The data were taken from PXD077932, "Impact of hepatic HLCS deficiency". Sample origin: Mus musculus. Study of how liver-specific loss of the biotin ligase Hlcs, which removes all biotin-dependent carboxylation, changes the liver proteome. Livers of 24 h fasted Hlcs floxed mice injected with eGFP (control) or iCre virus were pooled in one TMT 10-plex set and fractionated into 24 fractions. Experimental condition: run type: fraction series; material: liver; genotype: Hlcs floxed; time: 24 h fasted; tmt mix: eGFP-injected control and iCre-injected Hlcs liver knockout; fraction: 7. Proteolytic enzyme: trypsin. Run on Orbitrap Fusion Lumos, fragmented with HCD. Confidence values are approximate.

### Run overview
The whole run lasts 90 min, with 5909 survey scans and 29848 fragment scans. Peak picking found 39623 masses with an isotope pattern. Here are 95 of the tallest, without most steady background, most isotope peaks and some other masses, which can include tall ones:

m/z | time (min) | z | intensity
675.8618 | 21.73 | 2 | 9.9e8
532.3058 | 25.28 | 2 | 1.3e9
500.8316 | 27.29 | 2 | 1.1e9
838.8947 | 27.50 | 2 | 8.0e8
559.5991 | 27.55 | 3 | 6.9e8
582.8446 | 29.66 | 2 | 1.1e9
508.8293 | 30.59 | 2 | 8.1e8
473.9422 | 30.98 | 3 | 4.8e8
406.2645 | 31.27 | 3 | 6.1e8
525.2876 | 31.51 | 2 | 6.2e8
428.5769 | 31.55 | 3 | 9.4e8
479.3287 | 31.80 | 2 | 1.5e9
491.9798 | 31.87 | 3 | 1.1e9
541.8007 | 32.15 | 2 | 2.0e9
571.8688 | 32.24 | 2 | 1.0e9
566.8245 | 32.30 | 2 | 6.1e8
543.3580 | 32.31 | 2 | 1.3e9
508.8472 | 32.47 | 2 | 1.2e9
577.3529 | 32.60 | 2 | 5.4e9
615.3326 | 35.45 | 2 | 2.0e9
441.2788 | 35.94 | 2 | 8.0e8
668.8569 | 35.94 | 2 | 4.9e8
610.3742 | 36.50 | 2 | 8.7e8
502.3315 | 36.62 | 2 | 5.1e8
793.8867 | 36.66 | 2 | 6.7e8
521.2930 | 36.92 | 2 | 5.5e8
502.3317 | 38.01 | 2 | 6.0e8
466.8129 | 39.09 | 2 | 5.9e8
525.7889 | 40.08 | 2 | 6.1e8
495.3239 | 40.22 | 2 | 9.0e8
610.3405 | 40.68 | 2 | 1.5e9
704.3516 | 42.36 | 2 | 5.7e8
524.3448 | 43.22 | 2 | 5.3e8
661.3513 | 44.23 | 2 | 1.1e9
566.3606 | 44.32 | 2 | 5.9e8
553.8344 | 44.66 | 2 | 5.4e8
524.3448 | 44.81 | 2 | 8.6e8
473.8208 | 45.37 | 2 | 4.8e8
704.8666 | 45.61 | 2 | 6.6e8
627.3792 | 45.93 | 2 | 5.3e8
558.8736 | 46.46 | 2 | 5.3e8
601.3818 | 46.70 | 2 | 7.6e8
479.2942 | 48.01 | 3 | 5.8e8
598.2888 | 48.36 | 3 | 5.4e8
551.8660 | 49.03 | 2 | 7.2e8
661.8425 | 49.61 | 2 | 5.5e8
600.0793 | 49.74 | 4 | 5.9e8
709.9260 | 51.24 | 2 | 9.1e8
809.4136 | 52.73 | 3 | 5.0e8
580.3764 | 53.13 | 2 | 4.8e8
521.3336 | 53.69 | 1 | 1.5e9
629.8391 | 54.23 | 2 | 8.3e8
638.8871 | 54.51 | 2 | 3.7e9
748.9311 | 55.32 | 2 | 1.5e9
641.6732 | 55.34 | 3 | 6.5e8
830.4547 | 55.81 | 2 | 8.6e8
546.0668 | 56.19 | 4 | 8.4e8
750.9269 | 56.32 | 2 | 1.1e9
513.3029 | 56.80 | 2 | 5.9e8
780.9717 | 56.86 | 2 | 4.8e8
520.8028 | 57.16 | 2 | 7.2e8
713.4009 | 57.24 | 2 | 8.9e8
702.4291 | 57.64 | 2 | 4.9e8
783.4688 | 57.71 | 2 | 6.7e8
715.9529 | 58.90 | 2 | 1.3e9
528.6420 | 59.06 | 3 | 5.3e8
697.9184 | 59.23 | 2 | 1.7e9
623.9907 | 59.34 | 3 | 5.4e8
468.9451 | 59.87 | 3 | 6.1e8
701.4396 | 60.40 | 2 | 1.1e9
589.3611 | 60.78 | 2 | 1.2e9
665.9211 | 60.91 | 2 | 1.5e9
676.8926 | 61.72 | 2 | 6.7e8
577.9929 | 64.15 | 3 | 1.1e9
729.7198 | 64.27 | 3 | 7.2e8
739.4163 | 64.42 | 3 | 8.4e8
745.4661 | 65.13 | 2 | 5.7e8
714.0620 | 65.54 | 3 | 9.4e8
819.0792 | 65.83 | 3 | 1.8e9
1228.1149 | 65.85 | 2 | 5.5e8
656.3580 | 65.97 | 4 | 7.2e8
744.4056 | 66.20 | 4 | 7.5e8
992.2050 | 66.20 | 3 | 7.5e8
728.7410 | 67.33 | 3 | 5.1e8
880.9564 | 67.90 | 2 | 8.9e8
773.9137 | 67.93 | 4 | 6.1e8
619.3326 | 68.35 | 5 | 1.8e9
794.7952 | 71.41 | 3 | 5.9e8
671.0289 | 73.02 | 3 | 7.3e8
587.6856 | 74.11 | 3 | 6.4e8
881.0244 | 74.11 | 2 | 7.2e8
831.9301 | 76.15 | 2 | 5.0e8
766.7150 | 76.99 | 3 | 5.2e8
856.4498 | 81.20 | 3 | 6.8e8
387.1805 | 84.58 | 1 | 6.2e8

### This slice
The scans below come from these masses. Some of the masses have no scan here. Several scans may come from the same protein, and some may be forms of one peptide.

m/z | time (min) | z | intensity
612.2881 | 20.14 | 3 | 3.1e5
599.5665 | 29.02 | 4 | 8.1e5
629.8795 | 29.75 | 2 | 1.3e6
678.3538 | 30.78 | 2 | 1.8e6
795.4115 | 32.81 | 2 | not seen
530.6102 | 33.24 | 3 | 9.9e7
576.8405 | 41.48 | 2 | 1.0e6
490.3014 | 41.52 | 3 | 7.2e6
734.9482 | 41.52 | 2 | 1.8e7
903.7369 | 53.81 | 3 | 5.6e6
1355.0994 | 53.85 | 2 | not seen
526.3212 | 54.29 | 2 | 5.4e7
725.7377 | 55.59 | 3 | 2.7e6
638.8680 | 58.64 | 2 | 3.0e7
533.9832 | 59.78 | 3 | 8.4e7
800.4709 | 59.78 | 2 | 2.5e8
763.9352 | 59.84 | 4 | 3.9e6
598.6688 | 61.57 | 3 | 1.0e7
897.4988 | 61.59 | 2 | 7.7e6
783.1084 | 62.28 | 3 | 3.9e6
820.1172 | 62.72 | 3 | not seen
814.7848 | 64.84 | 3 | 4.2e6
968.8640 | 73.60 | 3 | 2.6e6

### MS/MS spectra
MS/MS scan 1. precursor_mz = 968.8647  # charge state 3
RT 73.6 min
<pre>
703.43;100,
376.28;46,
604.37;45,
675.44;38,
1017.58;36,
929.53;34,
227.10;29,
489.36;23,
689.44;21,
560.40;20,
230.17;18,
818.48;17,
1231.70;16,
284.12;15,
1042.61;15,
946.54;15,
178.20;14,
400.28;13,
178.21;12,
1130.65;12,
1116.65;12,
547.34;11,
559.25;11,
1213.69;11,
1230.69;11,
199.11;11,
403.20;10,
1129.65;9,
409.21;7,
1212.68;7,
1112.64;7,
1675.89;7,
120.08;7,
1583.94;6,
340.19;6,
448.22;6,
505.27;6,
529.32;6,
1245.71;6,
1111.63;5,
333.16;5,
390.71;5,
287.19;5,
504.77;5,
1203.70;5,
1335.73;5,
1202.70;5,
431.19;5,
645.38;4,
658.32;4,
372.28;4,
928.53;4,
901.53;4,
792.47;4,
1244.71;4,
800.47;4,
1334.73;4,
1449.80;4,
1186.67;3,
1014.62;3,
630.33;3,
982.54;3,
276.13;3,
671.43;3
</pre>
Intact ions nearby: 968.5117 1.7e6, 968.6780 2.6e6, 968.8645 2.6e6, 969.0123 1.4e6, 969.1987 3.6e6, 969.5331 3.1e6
Leading candidate: (+229.16)-GLFGVPELSTPEGFQVAQEEALK(+229.16)
Match probability: 99%
From: Mitochondrial intermediate peptidase (Mipep, A6H611)
Annotated peaks: 376.28 [y1], 489.36 [y2], 560.40 [y3], 689.44 [y4], 818.48 [y5], 946.54 [y6], 1017.58 [y7], 1116.65 [y8], 1244.71 [y9], 287.19 [b1], 400.28 [b2], 547.34 [b3], 604.37 [b4], 703.43 [b5], 929.53 [b7], 1042.61 [b8], 1129.65 [b9], 1230.69 [b10], 671.43 [y4-H2O], 928.53 [y6-H2O], 1111.63 [b9-H2O], 1212.68 [b10-H2O], 372.28 [a2], 675.44 [a5], 901.53 [a7], 1014.62 [a8], 1202.70 [a10], 199.11 [int. TP], 227.10 [int. PE], 276.13 [int. FQ], 284.12 [int. PEG], 333.16 [int. GFQ], 340.19 [int. PEL], 431.19 [int. PEGF], 559.25 [int. PEGFQ], 658.32 [int. PEGFQV], 120.08 [immonium F], 230.17 [cleaved tag], 1112.64 [b9-H2O isotope], 1203.70 [a10 isotope], 1231.70 [b10 isotope]

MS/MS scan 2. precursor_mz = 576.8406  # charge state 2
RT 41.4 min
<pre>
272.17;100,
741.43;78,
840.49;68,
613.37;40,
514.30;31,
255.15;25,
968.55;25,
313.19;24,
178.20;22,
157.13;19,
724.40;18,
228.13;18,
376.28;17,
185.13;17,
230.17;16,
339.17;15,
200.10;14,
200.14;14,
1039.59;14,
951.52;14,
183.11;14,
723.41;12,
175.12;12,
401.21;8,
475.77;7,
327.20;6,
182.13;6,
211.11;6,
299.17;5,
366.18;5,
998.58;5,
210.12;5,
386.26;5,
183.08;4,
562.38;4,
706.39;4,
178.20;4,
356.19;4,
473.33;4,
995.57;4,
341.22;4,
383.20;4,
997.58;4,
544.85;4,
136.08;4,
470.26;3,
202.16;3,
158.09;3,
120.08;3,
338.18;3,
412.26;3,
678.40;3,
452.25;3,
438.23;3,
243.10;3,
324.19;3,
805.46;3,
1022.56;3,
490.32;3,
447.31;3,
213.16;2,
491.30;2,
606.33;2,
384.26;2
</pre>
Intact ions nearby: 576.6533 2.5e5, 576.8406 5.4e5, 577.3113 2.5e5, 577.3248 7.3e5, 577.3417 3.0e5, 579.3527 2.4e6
Leading candidate: LAQVQVLEPR
Match probability: 99%
From: Peroxisomal ATPase PEX6 (Pex6, Q99LC9)
Annotated peaks: 175.12 [y1], 272.17 [y2], 401.21 [y3], 514.30 [y4], 613.37 [y5], 741.43 [y6], 840.49 [y7], 968.55 [y8], 1039.59 [y9], 185.13 [b2], 313.19 [b3], 412.26 [b4], 158.09 [y1-NH3], 255.15 [y2-NH3], 383.20 [y3-H2O], 723.41 [y6-H2O], 724.40 [y6-NH3], 951.52 [y8-NH3], 475.77 [y8-H2O²⁺], 1022.56 [y9-NH3], 157.13 [a2], 384.26 [a4], 200.10 [int. AQ], 200.14 [int. QV-CO], 213.16 [int. VL], 228.13 [int. QV], 299.17 [int. AQV], 327.20 [int. VQV], 341.22 [int. QVL], 356.19 [int. QVQ], 470.26 [int. QVLE]

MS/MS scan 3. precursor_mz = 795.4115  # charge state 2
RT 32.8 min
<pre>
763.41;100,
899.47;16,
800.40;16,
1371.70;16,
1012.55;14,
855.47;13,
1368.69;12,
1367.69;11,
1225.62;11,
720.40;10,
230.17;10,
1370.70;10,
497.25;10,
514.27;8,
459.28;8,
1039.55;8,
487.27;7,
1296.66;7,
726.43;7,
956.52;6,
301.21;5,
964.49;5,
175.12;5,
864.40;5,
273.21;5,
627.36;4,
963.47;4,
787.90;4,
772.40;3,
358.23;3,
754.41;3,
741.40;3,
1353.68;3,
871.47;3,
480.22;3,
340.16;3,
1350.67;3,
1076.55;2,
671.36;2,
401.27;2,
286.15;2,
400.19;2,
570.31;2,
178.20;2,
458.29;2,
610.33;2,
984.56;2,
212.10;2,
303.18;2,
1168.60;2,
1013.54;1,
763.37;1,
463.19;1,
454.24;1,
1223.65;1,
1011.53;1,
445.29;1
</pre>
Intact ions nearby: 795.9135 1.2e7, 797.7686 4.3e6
Leading candidate: (+229.16)-AGEM(+15.99)TEVLPNQR
Match probability: 99%
From: SEC14-like protein 2 (Sec14l2, Q99J08)
Annotated peaks: 175.12 [y1], 303.18 [y2], 514.27 [y4], 627.36 [y5], 726.43 [y6], 855.47 [y7], 956.52 [y8], 301.21 [b1], 358.23 [b2], 487.27 [b3], 864.40 [b6], 963.47 [b7], 1076.55 [b8], 286.15 [y2-NH3], 400.19 [y3-NH3], 497.25 [y4-NH3], 610.33 [y5-NH3], 1039.55 [y9-CH4SO], 1168.60 [y10-CH4SO], 1225.62 [y11-CH4SO], 570.31 [b4-CH4SO], 671.36 [b5-CH4SO], 800.40 [b6-CH4SO], 899.47 [b7-CH4SO], 1012.55 [b8-CH4SO], 1223.65 [b10-CH4SO], 273.21 [a1], 459.28 [a3], 763.41 [precursor-CH4SO²⁺], 340.16 [int. PNQ], 230.17 [cleaved tag]

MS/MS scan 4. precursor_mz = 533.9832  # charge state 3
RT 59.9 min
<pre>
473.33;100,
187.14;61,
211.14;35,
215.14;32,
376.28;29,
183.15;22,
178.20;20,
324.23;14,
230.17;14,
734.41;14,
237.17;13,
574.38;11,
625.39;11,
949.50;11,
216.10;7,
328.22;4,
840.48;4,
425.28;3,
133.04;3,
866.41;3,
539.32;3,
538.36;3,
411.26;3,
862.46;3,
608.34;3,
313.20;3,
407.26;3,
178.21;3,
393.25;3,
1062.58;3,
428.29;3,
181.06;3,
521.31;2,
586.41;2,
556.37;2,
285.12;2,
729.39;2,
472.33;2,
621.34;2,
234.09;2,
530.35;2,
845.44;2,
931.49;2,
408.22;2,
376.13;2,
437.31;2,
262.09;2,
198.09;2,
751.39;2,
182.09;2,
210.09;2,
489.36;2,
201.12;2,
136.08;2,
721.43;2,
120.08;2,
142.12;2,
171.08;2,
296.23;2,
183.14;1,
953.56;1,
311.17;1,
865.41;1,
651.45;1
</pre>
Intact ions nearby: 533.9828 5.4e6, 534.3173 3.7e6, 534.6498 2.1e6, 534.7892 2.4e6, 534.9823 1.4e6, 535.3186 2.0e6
Leading candidate: TIIPLISQC(+57.02)TPK(+229.16)
Match probability: 99%
From: Malate dehydrogenase, mitochondrial (Mdh2, P08249)
Annotated peaks: 376.28 [y1], 473.33 [y2], 237.17 [y2²⁺], 574.38 [y3], 734.41 [y4], 862.46 [y5], 949.50 [y6], 1062.58 [y7], 215.14 [b2], 328.22 [b3], 425.28 [b4], 538.36 [b5], 651.45 [b6], 556.37 [y3-H2O], 845.44 [y5-NH3], 931.49 [y6-H2O], 407.26 [b4-H2O], 187.14 [a2], 183.15 [int. IP-CO], 198.09 [int. SQ-H2O], 201.12 [int. IS], 211.14 [int. IP], 216.10 [int. SQ], 234.09 [int. C(+57.02)T-CO], 262.09 [int. C(+57.02)T], 324.23 [int. IIP], 376.13 [int. SQC(+57.02)], 411.26 [int. PLIS], 437.31 [int. IIPL], 539.32 [int. PLISQ], 133.04 [immonium C(cam)], 230.17 [cleaved tag]

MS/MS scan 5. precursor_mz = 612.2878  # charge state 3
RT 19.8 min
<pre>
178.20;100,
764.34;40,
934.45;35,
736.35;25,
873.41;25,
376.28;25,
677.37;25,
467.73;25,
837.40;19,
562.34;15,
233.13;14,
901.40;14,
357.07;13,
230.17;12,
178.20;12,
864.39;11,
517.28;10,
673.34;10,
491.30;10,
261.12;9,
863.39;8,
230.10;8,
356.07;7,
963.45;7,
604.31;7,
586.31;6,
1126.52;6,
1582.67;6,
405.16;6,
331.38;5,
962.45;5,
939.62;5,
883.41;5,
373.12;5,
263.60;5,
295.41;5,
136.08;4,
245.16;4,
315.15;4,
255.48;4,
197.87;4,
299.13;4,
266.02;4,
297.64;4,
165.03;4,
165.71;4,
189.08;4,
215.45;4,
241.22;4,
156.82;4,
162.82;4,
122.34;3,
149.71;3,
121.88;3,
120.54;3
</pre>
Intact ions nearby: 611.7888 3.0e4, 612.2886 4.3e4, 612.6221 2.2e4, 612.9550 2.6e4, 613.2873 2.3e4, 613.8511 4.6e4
Leading candidate: (+229.16)-GETSC(+57.02)HPC(+57.02)DADK(+229.16)
Match probability: 99%
From: Endosome/lysosome-associated apoptosis and autophagy regulator 1 (Elapor1, A2AFS3)
Annotated peaks: 376.28 [y1], 491.30 [y2], 562.34 [y3], 677.37 [y4], 837.40 [y5], 934.45 [y6], 467.73 [y6²⁺], 517.28 [b3], 604.31 [b4], 764.34 [b5], 901.40 [b6], 586.31 [b4-H2O], 736.35 [a5], 873.41 [a6], 373.12 [int. PC(+57.02)D], 230.17 [cleaved tag]

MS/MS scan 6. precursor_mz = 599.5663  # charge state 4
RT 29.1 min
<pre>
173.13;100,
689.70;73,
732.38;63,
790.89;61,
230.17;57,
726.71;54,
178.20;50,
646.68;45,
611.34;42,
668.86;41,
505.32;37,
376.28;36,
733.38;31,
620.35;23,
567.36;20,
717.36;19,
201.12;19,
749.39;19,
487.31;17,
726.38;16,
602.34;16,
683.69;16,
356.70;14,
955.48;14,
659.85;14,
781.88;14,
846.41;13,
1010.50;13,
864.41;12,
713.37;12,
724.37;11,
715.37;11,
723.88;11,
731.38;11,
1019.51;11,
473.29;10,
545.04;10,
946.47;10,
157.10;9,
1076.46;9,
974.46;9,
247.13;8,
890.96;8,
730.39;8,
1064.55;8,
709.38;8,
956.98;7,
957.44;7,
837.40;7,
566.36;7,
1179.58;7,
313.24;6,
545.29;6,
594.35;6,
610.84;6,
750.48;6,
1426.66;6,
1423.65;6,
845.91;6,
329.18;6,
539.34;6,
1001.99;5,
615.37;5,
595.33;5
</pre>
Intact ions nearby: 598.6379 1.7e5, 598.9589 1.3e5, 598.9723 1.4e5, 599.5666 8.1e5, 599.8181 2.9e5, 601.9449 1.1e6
Leading candidate: SLQEK(+229.16)DEDK(+229.16)DEDEK(+229.16)
Match probability: 99%
From: Ubiquitin-protein ligase E3A (Ube3a, O08759)
Annotated peaks: 376.28 [y1], 505.32 [y2], 620.35 [y3], 749.39 [y4], 864.41 [y5], 611.34 [y6²⁺], 668.86 [y7²⁺], 733.38 [y8²⁺], 790.89 [y9²⁺], 646.68 [y10³⁺], 689.70 [y11³⁺], 732.38 [y12³⁺], 201.12 [b2], 329.18 [b3], 1010.50 [b13²⁺], 487.31 [y2-H2O], 602.34 [y3-H2O], 731.38 [y4-H2O], 846.41 [y5-H2O], 659.85 [y7-H2O²⁺], 724.37 [y8-H2O²⁺], 781.88 [y9-H2O²⁺], 1001.99 [b13-NH3²⁺], 173.13 [a2], 473.29 [int. K(+229.16)D], 615.37 [int. QEK(+229.16)], 717.36 [int. K(+229.16)DED], 730.39 [int. QEK(+229.16)D], 230.17 [cleaved tag]

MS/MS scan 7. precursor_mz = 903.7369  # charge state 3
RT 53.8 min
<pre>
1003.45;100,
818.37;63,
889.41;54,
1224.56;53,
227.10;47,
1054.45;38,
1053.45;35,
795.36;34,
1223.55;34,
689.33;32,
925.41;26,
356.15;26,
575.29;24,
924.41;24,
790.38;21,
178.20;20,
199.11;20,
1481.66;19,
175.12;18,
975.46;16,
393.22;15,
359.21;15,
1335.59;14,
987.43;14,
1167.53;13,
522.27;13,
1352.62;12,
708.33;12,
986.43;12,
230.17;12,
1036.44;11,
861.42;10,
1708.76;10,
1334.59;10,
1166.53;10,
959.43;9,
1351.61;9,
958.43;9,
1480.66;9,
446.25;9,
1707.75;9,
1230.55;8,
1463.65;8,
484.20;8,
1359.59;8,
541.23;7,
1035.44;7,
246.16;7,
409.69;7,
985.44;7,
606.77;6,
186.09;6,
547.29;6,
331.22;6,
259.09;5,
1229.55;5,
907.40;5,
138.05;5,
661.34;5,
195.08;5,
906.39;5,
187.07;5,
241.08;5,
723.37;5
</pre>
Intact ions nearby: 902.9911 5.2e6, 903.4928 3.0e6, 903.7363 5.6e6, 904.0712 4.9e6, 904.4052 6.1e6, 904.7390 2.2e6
Leading candidate: (+229.16)-ESENEANPEEQGLEESGEEFAR
Match probability: 99%
From: Protein Noxp20 (Fam114a1, Q9D281)
Annotated peaks: 175.12 [y1], 246.16 [y2], 393.22 [y3], 522.27 [y4], 708.33 [y6], 795.36 [y7], 924.41 [y8], 1053.45 [y9], 1166.53 [y10], 1223.55 [y11], 1351.61 [y12], 1480.66 [y13], 359.21 [b1], 446.25 [b2], 575.29 [b3], 689.33 [b4], 818.37 [b5], 889.41 [b6], 1003.45 [b7], 1229.55 [b9], 906.39 [y8-H2O], 1035.44 [y9-H2O], 1334.59 [y12-NH3], 985.44 [b7-H2O], 986.43 [b7-NH3], 331.22 [a1], 547.29 [a3], 661.34 [a4], 790.38 [a5], 861.42 [a6], 975.46 [a7], 186.09 [int. AN], 187.07 [int. GE], 199.11 [int. PE-CO], 227.10 [int. PE], 241.08 [int. EE-H2O], 259.09 [int. EE], 356.15 [int. PEE], 484.20 [int. PEEQ], 541.23 [int. PEEQG], 230.17 [cleaved tag], 907.40 [y8-H2O isotope], 925.41 [y8 isotope], 987.43 [b7-NH3 isotope], 1054.45 [y9 isotope], 1167.53 [y10 isotope], 1335.59 [y12-NH3 isotope], 1352.62 [y12 isotope]

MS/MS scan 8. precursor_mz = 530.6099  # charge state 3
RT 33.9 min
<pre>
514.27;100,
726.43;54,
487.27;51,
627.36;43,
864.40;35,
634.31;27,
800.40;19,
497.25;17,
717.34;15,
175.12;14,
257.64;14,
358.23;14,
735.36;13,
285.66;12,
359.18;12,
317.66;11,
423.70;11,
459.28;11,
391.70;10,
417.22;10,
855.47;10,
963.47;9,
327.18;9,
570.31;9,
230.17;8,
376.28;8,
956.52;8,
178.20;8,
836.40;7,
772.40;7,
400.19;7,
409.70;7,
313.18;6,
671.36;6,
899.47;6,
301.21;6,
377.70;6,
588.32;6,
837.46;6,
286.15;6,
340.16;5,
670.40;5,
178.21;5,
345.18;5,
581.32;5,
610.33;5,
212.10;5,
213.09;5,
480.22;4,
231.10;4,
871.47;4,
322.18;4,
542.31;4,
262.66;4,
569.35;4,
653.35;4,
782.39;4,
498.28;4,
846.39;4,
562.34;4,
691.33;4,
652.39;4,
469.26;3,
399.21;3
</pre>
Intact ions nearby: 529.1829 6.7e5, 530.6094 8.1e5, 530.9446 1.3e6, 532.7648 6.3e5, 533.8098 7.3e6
Same neutral mass as scan 3, at another charge. Recurring here: that scan's b6, b7, y1, y4, y5, y6, y7 and y8.
Leading candidate: (+229.16)-AGEM(+15.99)TEVLPNQR
Match probability: 99%
From: SEC14-like protein 2 (Sec14l2, Q99J08)
Annotated peaks: 175.12 [y1], 417.22 [y3], 514.27 [y4], 257.64 [y4²⁺], 627.36 [y5], 726.43 [y6], 855.47 [y7], 956.52 [y8], 301.21 [b1], 358.23 [b2], 487.27 [b3], 634.31 [b4], 735.36 [b5], 864.40 [b6], 963.47 [b7], 286.15 [y2-NH3], 399.21 [y3-H2O], 400.19 [y3-NH3], 497.25 [y4-NH3], 610.33 [y5-NH3], 837.46 [y7-H2O], 469.26 [b3-H2O], 570.31 [b4-CH4SO], 671.36 [b5-CH4SO], 717.34 [b5-H2O], 800.40 [b6-CH4SO], 846.39 [b6-H2O], 899.47 [b7-CH4SO], 459.28 [a3], 836.40 [a6], 212.10 [int. PN], 213.09 [int. TE-H2O], 231.10 [int. TE], 340.16 [int. PNQ], 230.17 [cleaved tag]

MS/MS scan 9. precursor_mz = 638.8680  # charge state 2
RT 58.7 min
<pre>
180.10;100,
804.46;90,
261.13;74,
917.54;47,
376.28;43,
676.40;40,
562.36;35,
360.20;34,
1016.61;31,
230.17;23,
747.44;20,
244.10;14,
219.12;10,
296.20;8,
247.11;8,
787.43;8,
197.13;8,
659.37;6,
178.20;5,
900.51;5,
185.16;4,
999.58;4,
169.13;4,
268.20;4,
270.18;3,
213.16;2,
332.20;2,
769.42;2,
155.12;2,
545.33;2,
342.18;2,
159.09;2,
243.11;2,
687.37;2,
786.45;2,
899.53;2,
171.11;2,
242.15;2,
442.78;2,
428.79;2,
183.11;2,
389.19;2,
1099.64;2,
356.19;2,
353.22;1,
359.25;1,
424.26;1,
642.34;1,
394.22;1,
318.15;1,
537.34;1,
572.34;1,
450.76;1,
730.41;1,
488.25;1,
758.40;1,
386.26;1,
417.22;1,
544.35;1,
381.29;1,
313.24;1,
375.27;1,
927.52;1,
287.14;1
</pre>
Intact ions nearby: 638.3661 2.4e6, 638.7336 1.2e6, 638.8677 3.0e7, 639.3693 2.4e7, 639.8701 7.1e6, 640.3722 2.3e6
Leading candidate: IM(+15.99)VLGANWK(+229.16)
Match probability: 99%
From: SEC14-like protein 2 (Sec14l2, Q99J08)
Annotated peaks: 376.28 [y1], 562.36 [y2], 676.40 [y3], 747.44 [y4], 804.46 [y5], 917.54 [y6], 1016.61 [y7], 261.13 [b2], 360.20 [b3], 359.25 [y1-NH3], 544.35 [y2-H2O], 545.33 [y2-NH3], 659.37 [y3-NH3], 730.41 [y4-NH3], 787.43 [y5-NH3], 394.22 [y5-NH3²⁺], 900.51 [y6-NH3], 450.76 [y6-NH3²⁺], 999.58 [y7-NH3], 1099.64 [y8-CH4SO], 197.13 [b2-CH4SO], 296.20 [b3-CH4SO], 342.18 [b3-H2O], 537.34 [b6-CH4SO], 332.20 [a3], 171.11 [int. LG], 185.16 [int. VL-CO], 213.16 [int. VL], 219.12 [int. M(+15.99)V-CO], 242.15 [int. LGA], 243.11 [int. GAN], 247.11 [int. M(+15.99)V], 270.18 [int. VLG], 356.19 [int. LGAN], 417.22 [int. M(+15.99)VLG], 159.09 [immonium W], 230.17 [cleaved tag]

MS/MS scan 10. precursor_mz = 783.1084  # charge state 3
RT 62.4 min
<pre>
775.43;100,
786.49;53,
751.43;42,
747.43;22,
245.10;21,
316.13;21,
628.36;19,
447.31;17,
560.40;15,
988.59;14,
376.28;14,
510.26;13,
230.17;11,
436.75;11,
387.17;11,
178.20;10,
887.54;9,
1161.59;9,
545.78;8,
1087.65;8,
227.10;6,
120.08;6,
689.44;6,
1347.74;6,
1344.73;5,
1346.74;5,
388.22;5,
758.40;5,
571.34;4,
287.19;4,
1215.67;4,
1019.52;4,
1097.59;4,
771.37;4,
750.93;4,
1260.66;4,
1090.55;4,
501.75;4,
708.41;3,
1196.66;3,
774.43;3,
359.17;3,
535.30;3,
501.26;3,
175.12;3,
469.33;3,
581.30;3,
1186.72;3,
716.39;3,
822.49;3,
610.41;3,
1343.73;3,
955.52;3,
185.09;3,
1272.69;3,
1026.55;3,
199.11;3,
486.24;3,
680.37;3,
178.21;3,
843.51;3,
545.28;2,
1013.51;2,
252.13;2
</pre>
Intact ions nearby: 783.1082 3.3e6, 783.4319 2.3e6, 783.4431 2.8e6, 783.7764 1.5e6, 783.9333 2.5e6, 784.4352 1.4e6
Leading candidate: (+229.16)-GIGNGFPM(+15.99)AAVVTTPEIAK(+229.16)
Match probability: 99%
From: Alanine--glyoxylate aminotransferase 2, mitochondrial (Agxt2, Q3UEG6)
Annotated peaks: 376.28 [y1], 447.31 [y2], 560.40 [y3], 689.44 [y4], 786.49 [y5], 887.54 [y6], 988.59 [y7], 1087.65 [y8], 1186.72 [y9], 287.19 [b1], 571.34 [b4], 628.36 [b5], 775.43 [b6], 1019.52 [b8], 1090.55 [b9], 1161.59 [b10], 1260.66 [b11], 758.40 [b6-NH3], 955.52 [b8-CH4SO], 1026.55 [b9-CH4SO], 1097.59 [b10-CH4SO], 1196.66 [b11-CH4SO], 747.43 [a6], 199.11 [int. TP], 227.10 [int. PE], 245.10 [int. PM(+15.99)], 316.13 [int. PM(+15.99)A], 387.17 [int. PM(+15.99)AA], 486.24 [int. PM(+15.99)AAV], 120.08 [immonium F], 230.17 [cleaved tag]

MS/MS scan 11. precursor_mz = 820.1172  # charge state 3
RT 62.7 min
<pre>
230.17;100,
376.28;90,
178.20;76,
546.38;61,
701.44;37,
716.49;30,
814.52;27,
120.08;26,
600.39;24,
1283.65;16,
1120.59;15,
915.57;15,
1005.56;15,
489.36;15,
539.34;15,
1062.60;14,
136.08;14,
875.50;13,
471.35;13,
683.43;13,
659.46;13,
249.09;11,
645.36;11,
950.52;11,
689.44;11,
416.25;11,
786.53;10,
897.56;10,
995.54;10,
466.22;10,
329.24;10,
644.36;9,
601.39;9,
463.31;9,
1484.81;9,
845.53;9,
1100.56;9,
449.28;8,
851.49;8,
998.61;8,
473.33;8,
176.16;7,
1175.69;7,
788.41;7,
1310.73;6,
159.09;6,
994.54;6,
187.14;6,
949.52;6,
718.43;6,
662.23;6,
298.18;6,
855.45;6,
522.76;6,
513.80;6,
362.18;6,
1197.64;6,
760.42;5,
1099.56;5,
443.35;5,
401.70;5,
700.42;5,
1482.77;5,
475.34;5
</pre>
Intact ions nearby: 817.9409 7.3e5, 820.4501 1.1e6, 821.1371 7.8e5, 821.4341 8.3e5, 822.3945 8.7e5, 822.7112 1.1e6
Leading candidate: K(+229.16)IETITM(+15.99)IYDC(+57.02)EGLGLK(+229.16)
Match probability: 99%
From: SEC14-like protein 2 (Sec14l2, Q99J08)
Annotated peaks: 376.28 [y1], 489.36 [y2], 546.38 [y3], 659.46 [y4], 716.49 [y5], 845.53 [y6], 1005.56 [y7], 1120.59 [y8], 1283.65 [y9], 471.35 [b2], 600.39 [b3], 701.44 [b4], 814.52 [b5], 915.57 [b6], 1062.60 [b7], 1175.69 [b8], 683.43 [b4-H2O], 897.56 [b6-H2O], 449.28 [b6-H2O²⁺], 998.61 [b7-CH4SO], 443.35 [a2], 786.53 [a5], 249.09 [int. TM(+15.99)], 362.18 [int. ITM(+15.99)], 136.08 [immonium Y], 230.17 [cleaved tag]

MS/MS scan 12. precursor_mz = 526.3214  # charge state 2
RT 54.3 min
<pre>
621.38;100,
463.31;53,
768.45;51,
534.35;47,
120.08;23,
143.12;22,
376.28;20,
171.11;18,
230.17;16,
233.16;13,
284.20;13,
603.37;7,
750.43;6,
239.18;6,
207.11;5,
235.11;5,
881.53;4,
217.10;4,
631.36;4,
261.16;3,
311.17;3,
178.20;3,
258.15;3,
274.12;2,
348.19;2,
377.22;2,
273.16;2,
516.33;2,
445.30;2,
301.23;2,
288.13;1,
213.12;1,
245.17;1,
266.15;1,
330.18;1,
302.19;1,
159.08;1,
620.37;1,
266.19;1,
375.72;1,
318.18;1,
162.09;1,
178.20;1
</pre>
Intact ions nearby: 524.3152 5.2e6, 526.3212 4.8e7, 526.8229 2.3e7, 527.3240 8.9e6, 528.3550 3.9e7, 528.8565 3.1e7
Leading candidate: GLLFSASK(+229.16)
Match probability: 99%
From: SEC14-like protein 2 (Sec14l2, Q99J08)
Annotated peaks: 376.28 [y1], 463.31 [y2], 534.35 [y3], 621.38 [y4], 768.45 [y5], 881.53 [y6], 171.11 [b2], 284.20 [b3], 445.30 [y2-H2O], 516.33 [y3-H2O], 603.37 [y4-H2O], 302.19 [y4-H2O²⁺], 750.43 [y5-H2O], 375.72 [y5-H2O²⁺], 266.19 [b3-H2O], 143.12 [a2], 159.08 [int. SA], 207.11 [int. FS-CO], 217.10 [int. FS-H2O], 233.16 [int. LF-CO], 235.11 [int. FS], 261.16 [int. LF], 330.18 [int. LFS-H2O], 348.19 [int. LFS], 120.08 [immonium F], 230.17 [cleaved tag]

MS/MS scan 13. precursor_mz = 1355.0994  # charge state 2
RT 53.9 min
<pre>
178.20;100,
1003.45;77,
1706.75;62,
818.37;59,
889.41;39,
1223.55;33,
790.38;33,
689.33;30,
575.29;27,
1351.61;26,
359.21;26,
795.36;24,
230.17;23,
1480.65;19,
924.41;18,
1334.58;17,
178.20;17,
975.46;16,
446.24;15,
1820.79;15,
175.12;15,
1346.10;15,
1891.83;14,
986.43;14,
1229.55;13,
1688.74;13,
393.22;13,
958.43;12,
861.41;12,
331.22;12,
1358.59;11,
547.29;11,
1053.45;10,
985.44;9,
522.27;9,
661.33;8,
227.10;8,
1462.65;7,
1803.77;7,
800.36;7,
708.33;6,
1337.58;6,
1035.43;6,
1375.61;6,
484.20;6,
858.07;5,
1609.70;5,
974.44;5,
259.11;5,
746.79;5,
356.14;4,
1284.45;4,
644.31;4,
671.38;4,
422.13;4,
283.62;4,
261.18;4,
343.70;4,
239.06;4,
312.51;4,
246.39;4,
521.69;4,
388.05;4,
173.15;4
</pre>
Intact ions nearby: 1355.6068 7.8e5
The same neutral mass as scan 7, at another charge and at about the same time. Recurring here: scan 7's y4, y6, y7, y8, y9, y11, y12 and y13.
Leading candidate: (+229.16)-ESENEANPEEQGLEESGEEFAR
Match probability: 99%
From: Protein Noxp20 (Fam114a1, Q9D281)
Annotated peaks: 175.12 [y1], 393.22 [y3], 522.27 [y4], 708.33 [y6], 795.36 [y7], 924.41 [y8], 1053.45 [y9], 1223.55 [y11], 1351.61 [y12], 1480.65 [y13], 1609.70 [y14], 1706.75 [y15], 1820.79 [y16], 1891.83 [y17], 359.21 [b1], 446.24 [b2], 575.29 [b3], 689.33 [b4], 818.37 [b5], 889.41 [b6], 1003.45 [b7], 1229.55 [b9], 1358.59 [b10], 1035.43 [y9-H2O], 1334.58 [y12-NH3], 1462.65 [y13-H2O], 1688.74 [y15-H2O], 1803.77 [y16-NH3], 800.36 [b5-H2O], 985.44 [b7-H2O], 986.43 [b7-NH3], 331.22 [a1], 547.29 [a3], 661.33 [a4], 790.38 [a5], 861.41 [a6], 975.46 [a7], 1346.10 [precursor-H2O²⁺], 227.10 [int. PE], 356.14 [int. PEE], 484.20 [int. PEEQ], 230.17 [cleaved tag]

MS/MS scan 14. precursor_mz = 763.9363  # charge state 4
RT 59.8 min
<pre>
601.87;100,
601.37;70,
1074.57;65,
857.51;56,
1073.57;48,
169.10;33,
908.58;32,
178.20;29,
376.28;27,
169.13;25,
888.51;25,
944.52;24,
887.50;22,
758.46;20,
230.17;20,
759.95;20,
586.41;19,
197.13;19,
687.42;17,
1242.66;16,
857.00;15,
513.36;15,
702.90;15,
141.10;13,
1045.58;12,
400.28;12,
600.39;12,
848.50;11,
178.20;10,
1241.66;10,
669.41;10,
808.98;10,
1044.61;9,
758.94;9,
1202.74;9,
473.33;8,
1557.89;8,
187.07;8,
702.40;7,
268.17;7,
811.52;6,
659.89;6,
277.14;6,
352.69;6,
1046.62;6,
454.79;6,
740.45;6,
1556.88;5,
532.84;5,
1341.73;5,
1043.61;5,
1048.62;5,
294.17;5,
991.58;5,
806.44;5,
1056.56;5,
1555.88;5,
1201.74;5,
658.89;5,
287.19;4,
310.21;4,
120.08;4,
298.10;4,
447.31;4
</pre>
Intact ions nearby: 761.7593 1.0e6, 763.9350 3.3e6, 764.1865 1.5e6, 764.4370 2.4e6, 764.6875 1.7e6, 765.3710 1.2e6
Leading candidate: (+229.16)-GLLSSAEGEPAVPVLSN(+0.98)HRPPQPLK(+229.16)
Match probability: 99%
From: Carbonic anhydrase 1 (Ca1, P13634)
Annotated peaks: 376.28 [y1], 586.41 [y3], 811.52 [y5], 908.58 [y6], 454.79 [y6²⁺], 532.84 [y7²⁺], 1201.74 [y8], 601.37 [y8²⁺], 658.89 [y9²⁺], 702.40 [y10²⁺], 758.94 [y11²⁺], 857.00 [y13²⁺], 287.19 [b1], 400.28 [b2], 513.36 [b3], 600.39 [b4], 687.42 [b5], 758.46 [b6], 887.50 [b7], 944.52 [b8], 1073.57 [b9], 1241.66 [b11], 669.41 [b5-H2O], 740.45 [b6-H2O], 1045.58 [a9], 141.10 [int. PA-CO], 169.10 [int. PA], 169.13 [int. VP-CO], 187.07 [int. EG], 197.13 [int. VP], 268.17 [int. PAV], 294.17 [int. HR], 310.21 [int. PVL], 230.17 [cleaved tag], 601.87 [y8²⁺ isotope], 1242.66 [b11 isotope]

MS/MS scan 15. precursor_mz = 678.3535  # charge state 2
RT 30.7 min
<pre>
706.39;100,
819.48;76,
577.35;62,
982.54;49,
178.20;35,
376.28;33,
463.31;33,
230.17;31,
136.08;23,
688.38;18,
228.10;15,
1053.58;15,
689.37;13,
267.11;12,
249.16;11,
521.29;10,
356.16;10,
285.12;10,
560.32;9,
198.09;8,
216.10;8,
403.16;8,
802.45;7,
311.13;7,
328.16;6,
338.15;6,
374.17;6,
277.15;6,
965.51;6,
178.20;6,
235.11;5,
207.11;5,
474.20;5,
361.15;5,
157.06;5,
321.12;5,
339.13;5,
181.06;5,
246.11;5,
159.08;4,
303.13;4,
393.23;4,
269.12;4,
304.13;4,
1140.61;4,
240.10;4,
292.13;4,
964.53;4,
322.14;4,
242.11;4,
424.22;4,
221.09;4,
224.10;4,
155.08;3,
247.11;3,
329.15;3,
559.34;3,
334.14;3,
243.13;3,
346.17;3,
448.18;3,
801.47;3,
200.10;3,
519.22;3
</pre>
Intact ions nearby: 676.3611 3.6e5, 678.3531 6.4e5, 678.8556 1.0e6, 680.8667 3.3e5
Leading candidate: GASSAYLENSK(+229.16)
Match probability: 99%
From: Ubiquitin-protein ligase E3A (Ube3a, O08759)
Annotated peaks: 376.28 [y1], 463.31 [y2], 577.35 [y3], 706.39 [y4], 819.48 [y5], 982.54 [y6], 1053.58 [y7], 1140.61 [y8], 216.10 [b3], 303.13 [b4], 374.17 [b5], 559.34 [y3-H2O], 560.32 [y3-NH3], 688.38 [y4-H2O], 689.37 [y4-NH3], 801.47 [y5-H2O], 802.45 [y5-NH3], 964.53 [y6-H2O], 965.51 [y6-NH3], 198.09 [b3-H2O], 285.12 [b4-H2O], 356.16 [b5-H2O], 519.22 [b6-H2O], 346.17 [a5], 159.08 [int. AS], 207.11 [int. AY-CO], 228.10 [int. ASS-H2O], 235.11 [int. AY], 243.13 [int. LE], 246.11 [int. ASS], 249.16 [int. YL-CO], 277.15 [int. YL], 304.13 [int. SAY-H2O], 322.14 [int. SAY], 136.08 [immonium Y], 230.17 [cleaved tag]

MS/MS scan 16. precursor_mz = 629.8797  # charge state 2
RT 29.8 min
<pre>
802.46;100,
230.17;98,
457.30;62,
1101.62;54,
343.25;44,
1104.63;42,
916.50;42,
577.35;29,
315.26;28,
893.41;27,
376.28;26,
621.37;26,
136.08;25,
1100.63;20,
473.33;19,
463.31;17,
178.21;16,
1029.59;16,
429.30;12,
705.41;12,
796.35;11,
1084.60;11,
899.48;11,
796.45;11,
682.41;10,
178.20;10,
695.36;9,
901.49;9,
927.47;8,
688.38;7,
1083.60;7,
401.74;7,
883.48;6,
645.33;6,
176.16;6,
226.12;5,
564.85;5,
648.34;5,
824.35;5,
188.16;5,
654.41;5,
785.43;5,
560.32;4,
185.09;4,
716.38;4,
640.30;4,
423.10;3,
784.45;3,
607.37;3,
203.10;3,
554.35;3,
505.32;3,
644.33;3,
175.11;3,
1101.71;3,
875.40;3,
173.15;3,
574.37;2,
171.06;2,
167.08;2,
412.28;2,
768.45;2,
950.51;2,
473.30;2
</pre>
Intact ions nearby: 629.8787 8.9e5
Leading candidate: (+229.16)-LNPQNSK(+229.16)
Match probability: 99%
From: Mitochondrial intermediate peptidase (Mipep, A6H611)
Annotated peaks: 376.28 [y1], 463.31 [y2], 577.35 [y3], 705.41 [y4], 802.46 [y5], 401.74 [y5²⁺], 916.50 [y6], 343.25 [b1], 457.30 [b2], 554.35 [b3], 682.41 [b4], 796.45 [b5], 883.48 [b6], 560.32 [y3-NH3], 688.38 [y4-NH3], 784.45 [y5-H2O], 785.43 [y5-NH3], 899.48 [y6-NH3], 315.26 [a1], 429.30 [a2], 654.41 [a4], 768.45 [a5], 621.37 [precursor-NH3²⁺], 226.12 [int. PQ], 230.17 [cleaved tag]

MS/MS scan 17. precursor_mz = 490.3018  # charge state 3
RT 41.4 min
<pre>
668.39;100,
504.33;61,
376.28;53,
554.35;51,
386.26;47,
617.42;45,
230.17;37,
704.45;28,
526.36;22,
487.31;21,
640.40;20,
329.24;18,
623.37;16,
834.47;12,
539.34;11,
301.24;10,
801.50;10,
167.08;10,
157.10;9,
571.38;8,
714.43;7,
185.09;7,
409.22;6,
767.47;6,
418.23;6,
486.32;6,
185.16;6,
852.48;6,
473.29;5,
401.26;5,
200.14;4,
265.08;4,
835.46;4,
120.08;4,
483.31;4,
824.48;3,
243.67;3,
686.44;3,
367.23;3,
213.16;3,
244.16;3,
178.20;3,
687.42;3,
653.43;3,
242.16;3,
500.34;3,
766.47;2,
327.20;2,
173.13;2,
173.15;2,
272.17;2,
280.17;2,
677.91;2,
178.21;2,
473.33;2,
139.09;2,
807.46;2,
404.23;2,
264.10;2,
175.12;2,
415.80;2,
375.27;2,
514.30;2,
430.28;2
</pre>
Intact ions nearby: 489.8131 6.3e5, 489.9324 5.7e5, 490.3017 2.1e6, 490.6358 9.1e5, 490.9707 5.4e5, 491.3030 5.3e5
Leading candidate: (+229.16)-VGPANPSLQK(+229.16)
Match probability: 99%
From: Carbonic anhydrase 1 (Ca1, P13634)
Annotated peaks: 376.28 [y1], 504.33 [y2], 617.42 [y3], 704.45 [y4], 801.50 [y5], 401.26 [y5²⁺], 329.24 [b1], 386.26 [b2], 483.31 [b3], 554.35 [b4], 668.39 [b5], 852.48 [b7], 486.32 [y2-H2O], 487.31 [y2-NH3], 244.16 [y2-NH3²⁺], 686.44 [y4-H2O], 687.42 [y4-NH3], 834.47 [b7-H2O], 835.46 [b7-NH3], 301.24 [a1], 526.36 [a4], 640.40 [a5], 824.48 [a7], 157.10 [int. PS-CO], 167.08 [int. PS-H2O], 185.09 [int. PS], 230.17 [cleaved tag]

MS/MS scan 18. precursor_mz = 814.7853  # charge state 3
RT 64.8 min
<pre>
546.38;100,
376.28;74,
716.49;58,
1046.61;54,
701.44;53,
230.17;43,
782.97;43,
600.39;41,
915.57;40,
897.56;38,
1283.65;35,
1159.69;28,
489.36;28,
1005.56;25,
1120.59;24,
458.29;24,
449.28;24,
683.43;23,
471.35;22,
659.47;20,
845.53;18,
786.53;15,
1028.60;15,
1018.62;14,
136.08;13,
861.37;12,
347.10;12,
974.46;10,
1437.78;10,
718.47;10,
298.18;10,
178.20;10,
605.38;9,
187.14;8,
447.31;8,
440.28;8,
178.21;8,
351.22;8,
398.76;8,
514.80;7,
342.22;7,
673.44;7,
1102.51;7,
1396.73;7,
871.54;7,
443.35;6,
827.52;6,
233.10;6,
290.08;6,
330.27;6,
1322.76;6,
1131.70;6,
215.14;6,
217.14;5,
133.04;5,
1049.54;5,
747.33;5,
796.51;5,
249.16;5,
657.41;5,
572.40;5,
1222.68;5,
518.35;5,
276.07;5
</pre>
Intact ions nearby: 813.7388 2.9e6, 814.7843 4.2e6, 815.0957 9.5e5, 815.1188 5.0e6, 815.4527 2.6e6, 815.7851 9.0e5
Relative to scan 11, the neutral mass is about 16.00 Da lighter. The peaks in common include that scan's y2, y3, y4, y5, y6, y7, y8 and y9. Moved by the same mass: that scan's b7 to 1046.61, b8 to 1159.69.
Leading candidate: K(+229.16)IETITMIYDC(+57.02)EGLGLK(+229.16)
Match probability: 95%
From: SEC14-like protein 2 (Sec14l2, Q99J08)
Annotated peaks: 376.28 [y1], 489.36 [y2], 546.38 [y3], 659.47 [y4], 716.49 [y5], 845.53 [y6], 1005.56 [y7], 1120.59 [y8], 1283.65 [y9], 1396.73 [y10], 471.35 [b2], 600.39 [b3], 701.44 [b4], 351.22 [b4²⁺], 915.57 [b6], 458.29 [b6²⁺], 1046.61 [b7], 1159.69 [b8], 1322.76 [b9], 1437.78 [b10], 827.52 [y6-H2O], 683.43 [b4-H2O], 342.22 [b4-H2O²⁺], 796.51 [b5-H2O], 398.76 [b5-H2O²⁺], 897.56 [b6-H2O], 449.28 [b6-H2O²⁺], 1028.60 [b7-H2O], 514.80 [b7-H2O²⁺], 330.27 [a1], 443.35 [a2], 572.40 [a3], 673.44 [a4], 1018.62 [a7], 1131.70 [a8], 187.14 [int. TI-CO], 215.14 [int. TI], 233.10 [int. TM], 276.07 [int. DC(+57.02)], 290.08 [int. C(+57.02)E], 347.10 [int. C(+57.02)EG], 133.04 [immonium C(cam)], 136.08 [immonium Y], 230.17 [cleaved tag]

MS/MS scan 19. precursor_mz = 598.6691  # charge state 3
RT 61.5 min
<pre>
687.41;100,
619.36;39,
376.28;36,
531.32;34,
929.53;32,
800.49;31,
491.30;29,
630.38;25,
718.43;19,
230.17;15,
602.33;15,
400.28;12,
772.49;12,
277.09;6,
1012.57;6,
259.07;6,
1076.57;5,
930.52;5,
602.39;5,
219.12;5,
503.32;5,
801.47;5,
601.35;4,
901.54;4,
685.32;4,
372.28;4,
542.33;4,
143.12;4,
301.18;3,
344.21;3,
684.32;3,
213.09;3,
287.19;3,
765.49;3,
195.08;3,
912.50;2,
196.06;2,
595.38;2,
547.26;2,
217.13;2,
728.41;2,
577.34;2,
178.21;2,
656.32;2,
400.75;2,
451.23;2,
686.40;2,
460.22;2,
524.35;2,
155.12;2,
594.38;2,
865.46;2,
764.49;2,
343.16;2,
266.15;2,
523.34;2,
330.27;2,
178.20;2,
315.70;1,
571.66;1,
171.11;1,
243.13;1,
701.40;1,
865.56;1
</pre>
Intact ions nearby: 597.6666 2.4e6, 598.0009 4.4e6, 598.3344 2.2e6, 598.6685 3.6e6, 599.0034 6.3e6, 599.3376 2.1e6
Leading candidate: (+229.16)-GLMVGIEM(+15.99)VQDK(+229.16)
Match probability: 99%
From: Alanine--glyoxylate aminotransferase 2, mitochondrial (Agxt2, Q3UEG6)
Annotated peaks: 376.28 [y1], 491.30 [y2], 619.36 [y3], 718.43 [y4], 865.46 [y5], 287.19 [b1], 400.28 [b2], 531.32 [b3], 630.38 [b4], 687.41 [b5], 800.49 [b6], 929.53 [b7], 1076.57 [b8], 601.35 [y3-H2O], 602.33 [y3-NH3], 301.18 [y3-H2O²⁺], 701.40 [y4-NH3], 801.47 [y5-CH4SO], 1012.57 [b8-CH4SO], 372.28 [a2], 503.32 [a3], 602.39 [a4], 772.49 [a6], 901.54 [a7], 577.34 [precursor-CH4SO³⁺], 143.12 [int. GI-CO], 171.11 [int. GI], 243.13 [int. IE], 259.07 [int. EM(+15.99)-H2O], 277.09 [int. EM(+15.99)], 343.16 [int. VQD], 230.17 [cleaved tag]

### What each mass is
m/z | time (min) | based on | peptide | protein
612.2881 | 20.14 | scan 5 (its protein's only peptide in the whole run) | (+229.16)-GETSC(+57.02)HPC(+57.02)DADK(+229.16) | Elapor1 (rests on one peptide)
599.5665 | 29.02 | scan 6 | SLQEK(+229.16)DEDK(+229.16)DEDEK(+229.16) | Ube3a
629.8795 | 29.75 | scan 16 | (+229.16)-LNPQNSK(+229.16) | Mipep
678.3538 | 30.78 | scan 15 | GASSAYLENSK(+229.16) | Ube3a
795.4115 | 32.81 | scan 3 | (+229.16)-AGEM(+15.99)TEVLPNQR | Sec14l2
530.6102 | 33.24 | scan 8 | (+229.16)-AGEM(+15.99)TEVLPNQR | Sec14l2
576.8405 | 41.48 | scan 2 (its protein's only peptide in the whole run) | LAQVQVLEPR | Pex6 (rests on one peptide)
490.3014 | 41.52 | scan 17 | (+229.16)-VGPANPSLQK(+229.16) | Ca1
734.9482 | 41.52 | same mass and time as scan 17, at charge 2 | (+229.16)-VGPANPSLQK(+229.16) | Ca1
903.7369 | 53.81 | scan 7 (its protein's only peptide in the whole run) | (+229.16)-ESENEANPEEQGLEESGEEFAR | Fam114a1 (rests on one peptide)
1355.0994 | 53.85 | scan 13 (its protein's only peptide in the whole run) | (+229.16)-ESENEANPEEQGLEESGEEFAR | Fam114a1 (rests on one peptide)
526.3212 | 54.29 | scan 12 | GLLFSASK(+229.16) | Sec14l2
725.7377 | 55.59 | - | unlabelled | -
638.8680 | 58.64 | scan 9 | IM(+15.99)VLGANWK(+229.16) | Sec14l2
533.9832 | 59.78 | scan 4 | TIIPLISQC(+57.02)TPK(+229.16) | Mdh2
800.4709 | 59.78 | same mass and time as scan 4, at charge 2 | TIIPLISQC(+57.02)TPK(+229.16) | Mdh2
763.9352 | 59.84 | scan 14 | (+229.16)-GLLSSAEGEPAVPVLSN(+0.98)HRPPQPLK(+229.16) | Ca1
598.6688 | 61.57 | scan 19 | (+229.16)-GLMVGIEM(+15.99)VQDK(+229.16) | Agxt2
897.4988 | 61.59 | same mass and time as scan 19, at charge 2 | (+229.16)-GLMVGIEM(+15.99)VQDK(+229.16) | Agxt2
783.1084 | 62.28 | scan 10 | (+229.16)-GIGNGFPM(+15.99)AAVVTTPEIAK(+229.16) | Agxt2
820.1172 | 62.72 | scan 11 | K(+229.16)IETITM(+15.99)IYDC(+57.02)EGLGLK(+229.16) | Sec14l2
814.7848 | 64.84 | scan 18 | K(+229.16)IETITMIYDC(+57.02)EGLGLK(+229.16) | Sec14l2
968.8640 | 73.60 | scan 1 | (+229.16)-GLFGVPELSTPEGFQVAQEEALK(+229.16) | Mipep

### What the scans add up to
- Scans 1 and 16: 2 peptides of Mitochondrial intermediate peptidase (Mipep, A6H611). These scans cover residues 62-84 and 344-350 of its 711 residues.
- Scans 3, 8, 9, 11, 12 and 18: 4 peptides of SEC14-like protein 2 (Sec14l2, Q99J08). These scans cover residues 110-117, 145-161, 217-225 and 330-341 of its 403 residues.
- Scans 6 and 15: 2 peptides of Ubiquitin-protein ligase E3A (Ube3a, O08759). These scans cover residues 89-99 and 175-188 of its 870 residues.
- Scans 10 and 19: 2 peptides of Alanine--glyoxylate aminotransferase 2, mitochondrial (Agxt2, Q3UEG6). These scans cover residues 350-368 and 434-445 of its 513 residues.
- Scans 14 and 17: 2 peptides of Carbonic anhydrase 1 (Ca1, P13634). These scans cover residues 151-160 and 229-253 of its 261 residues.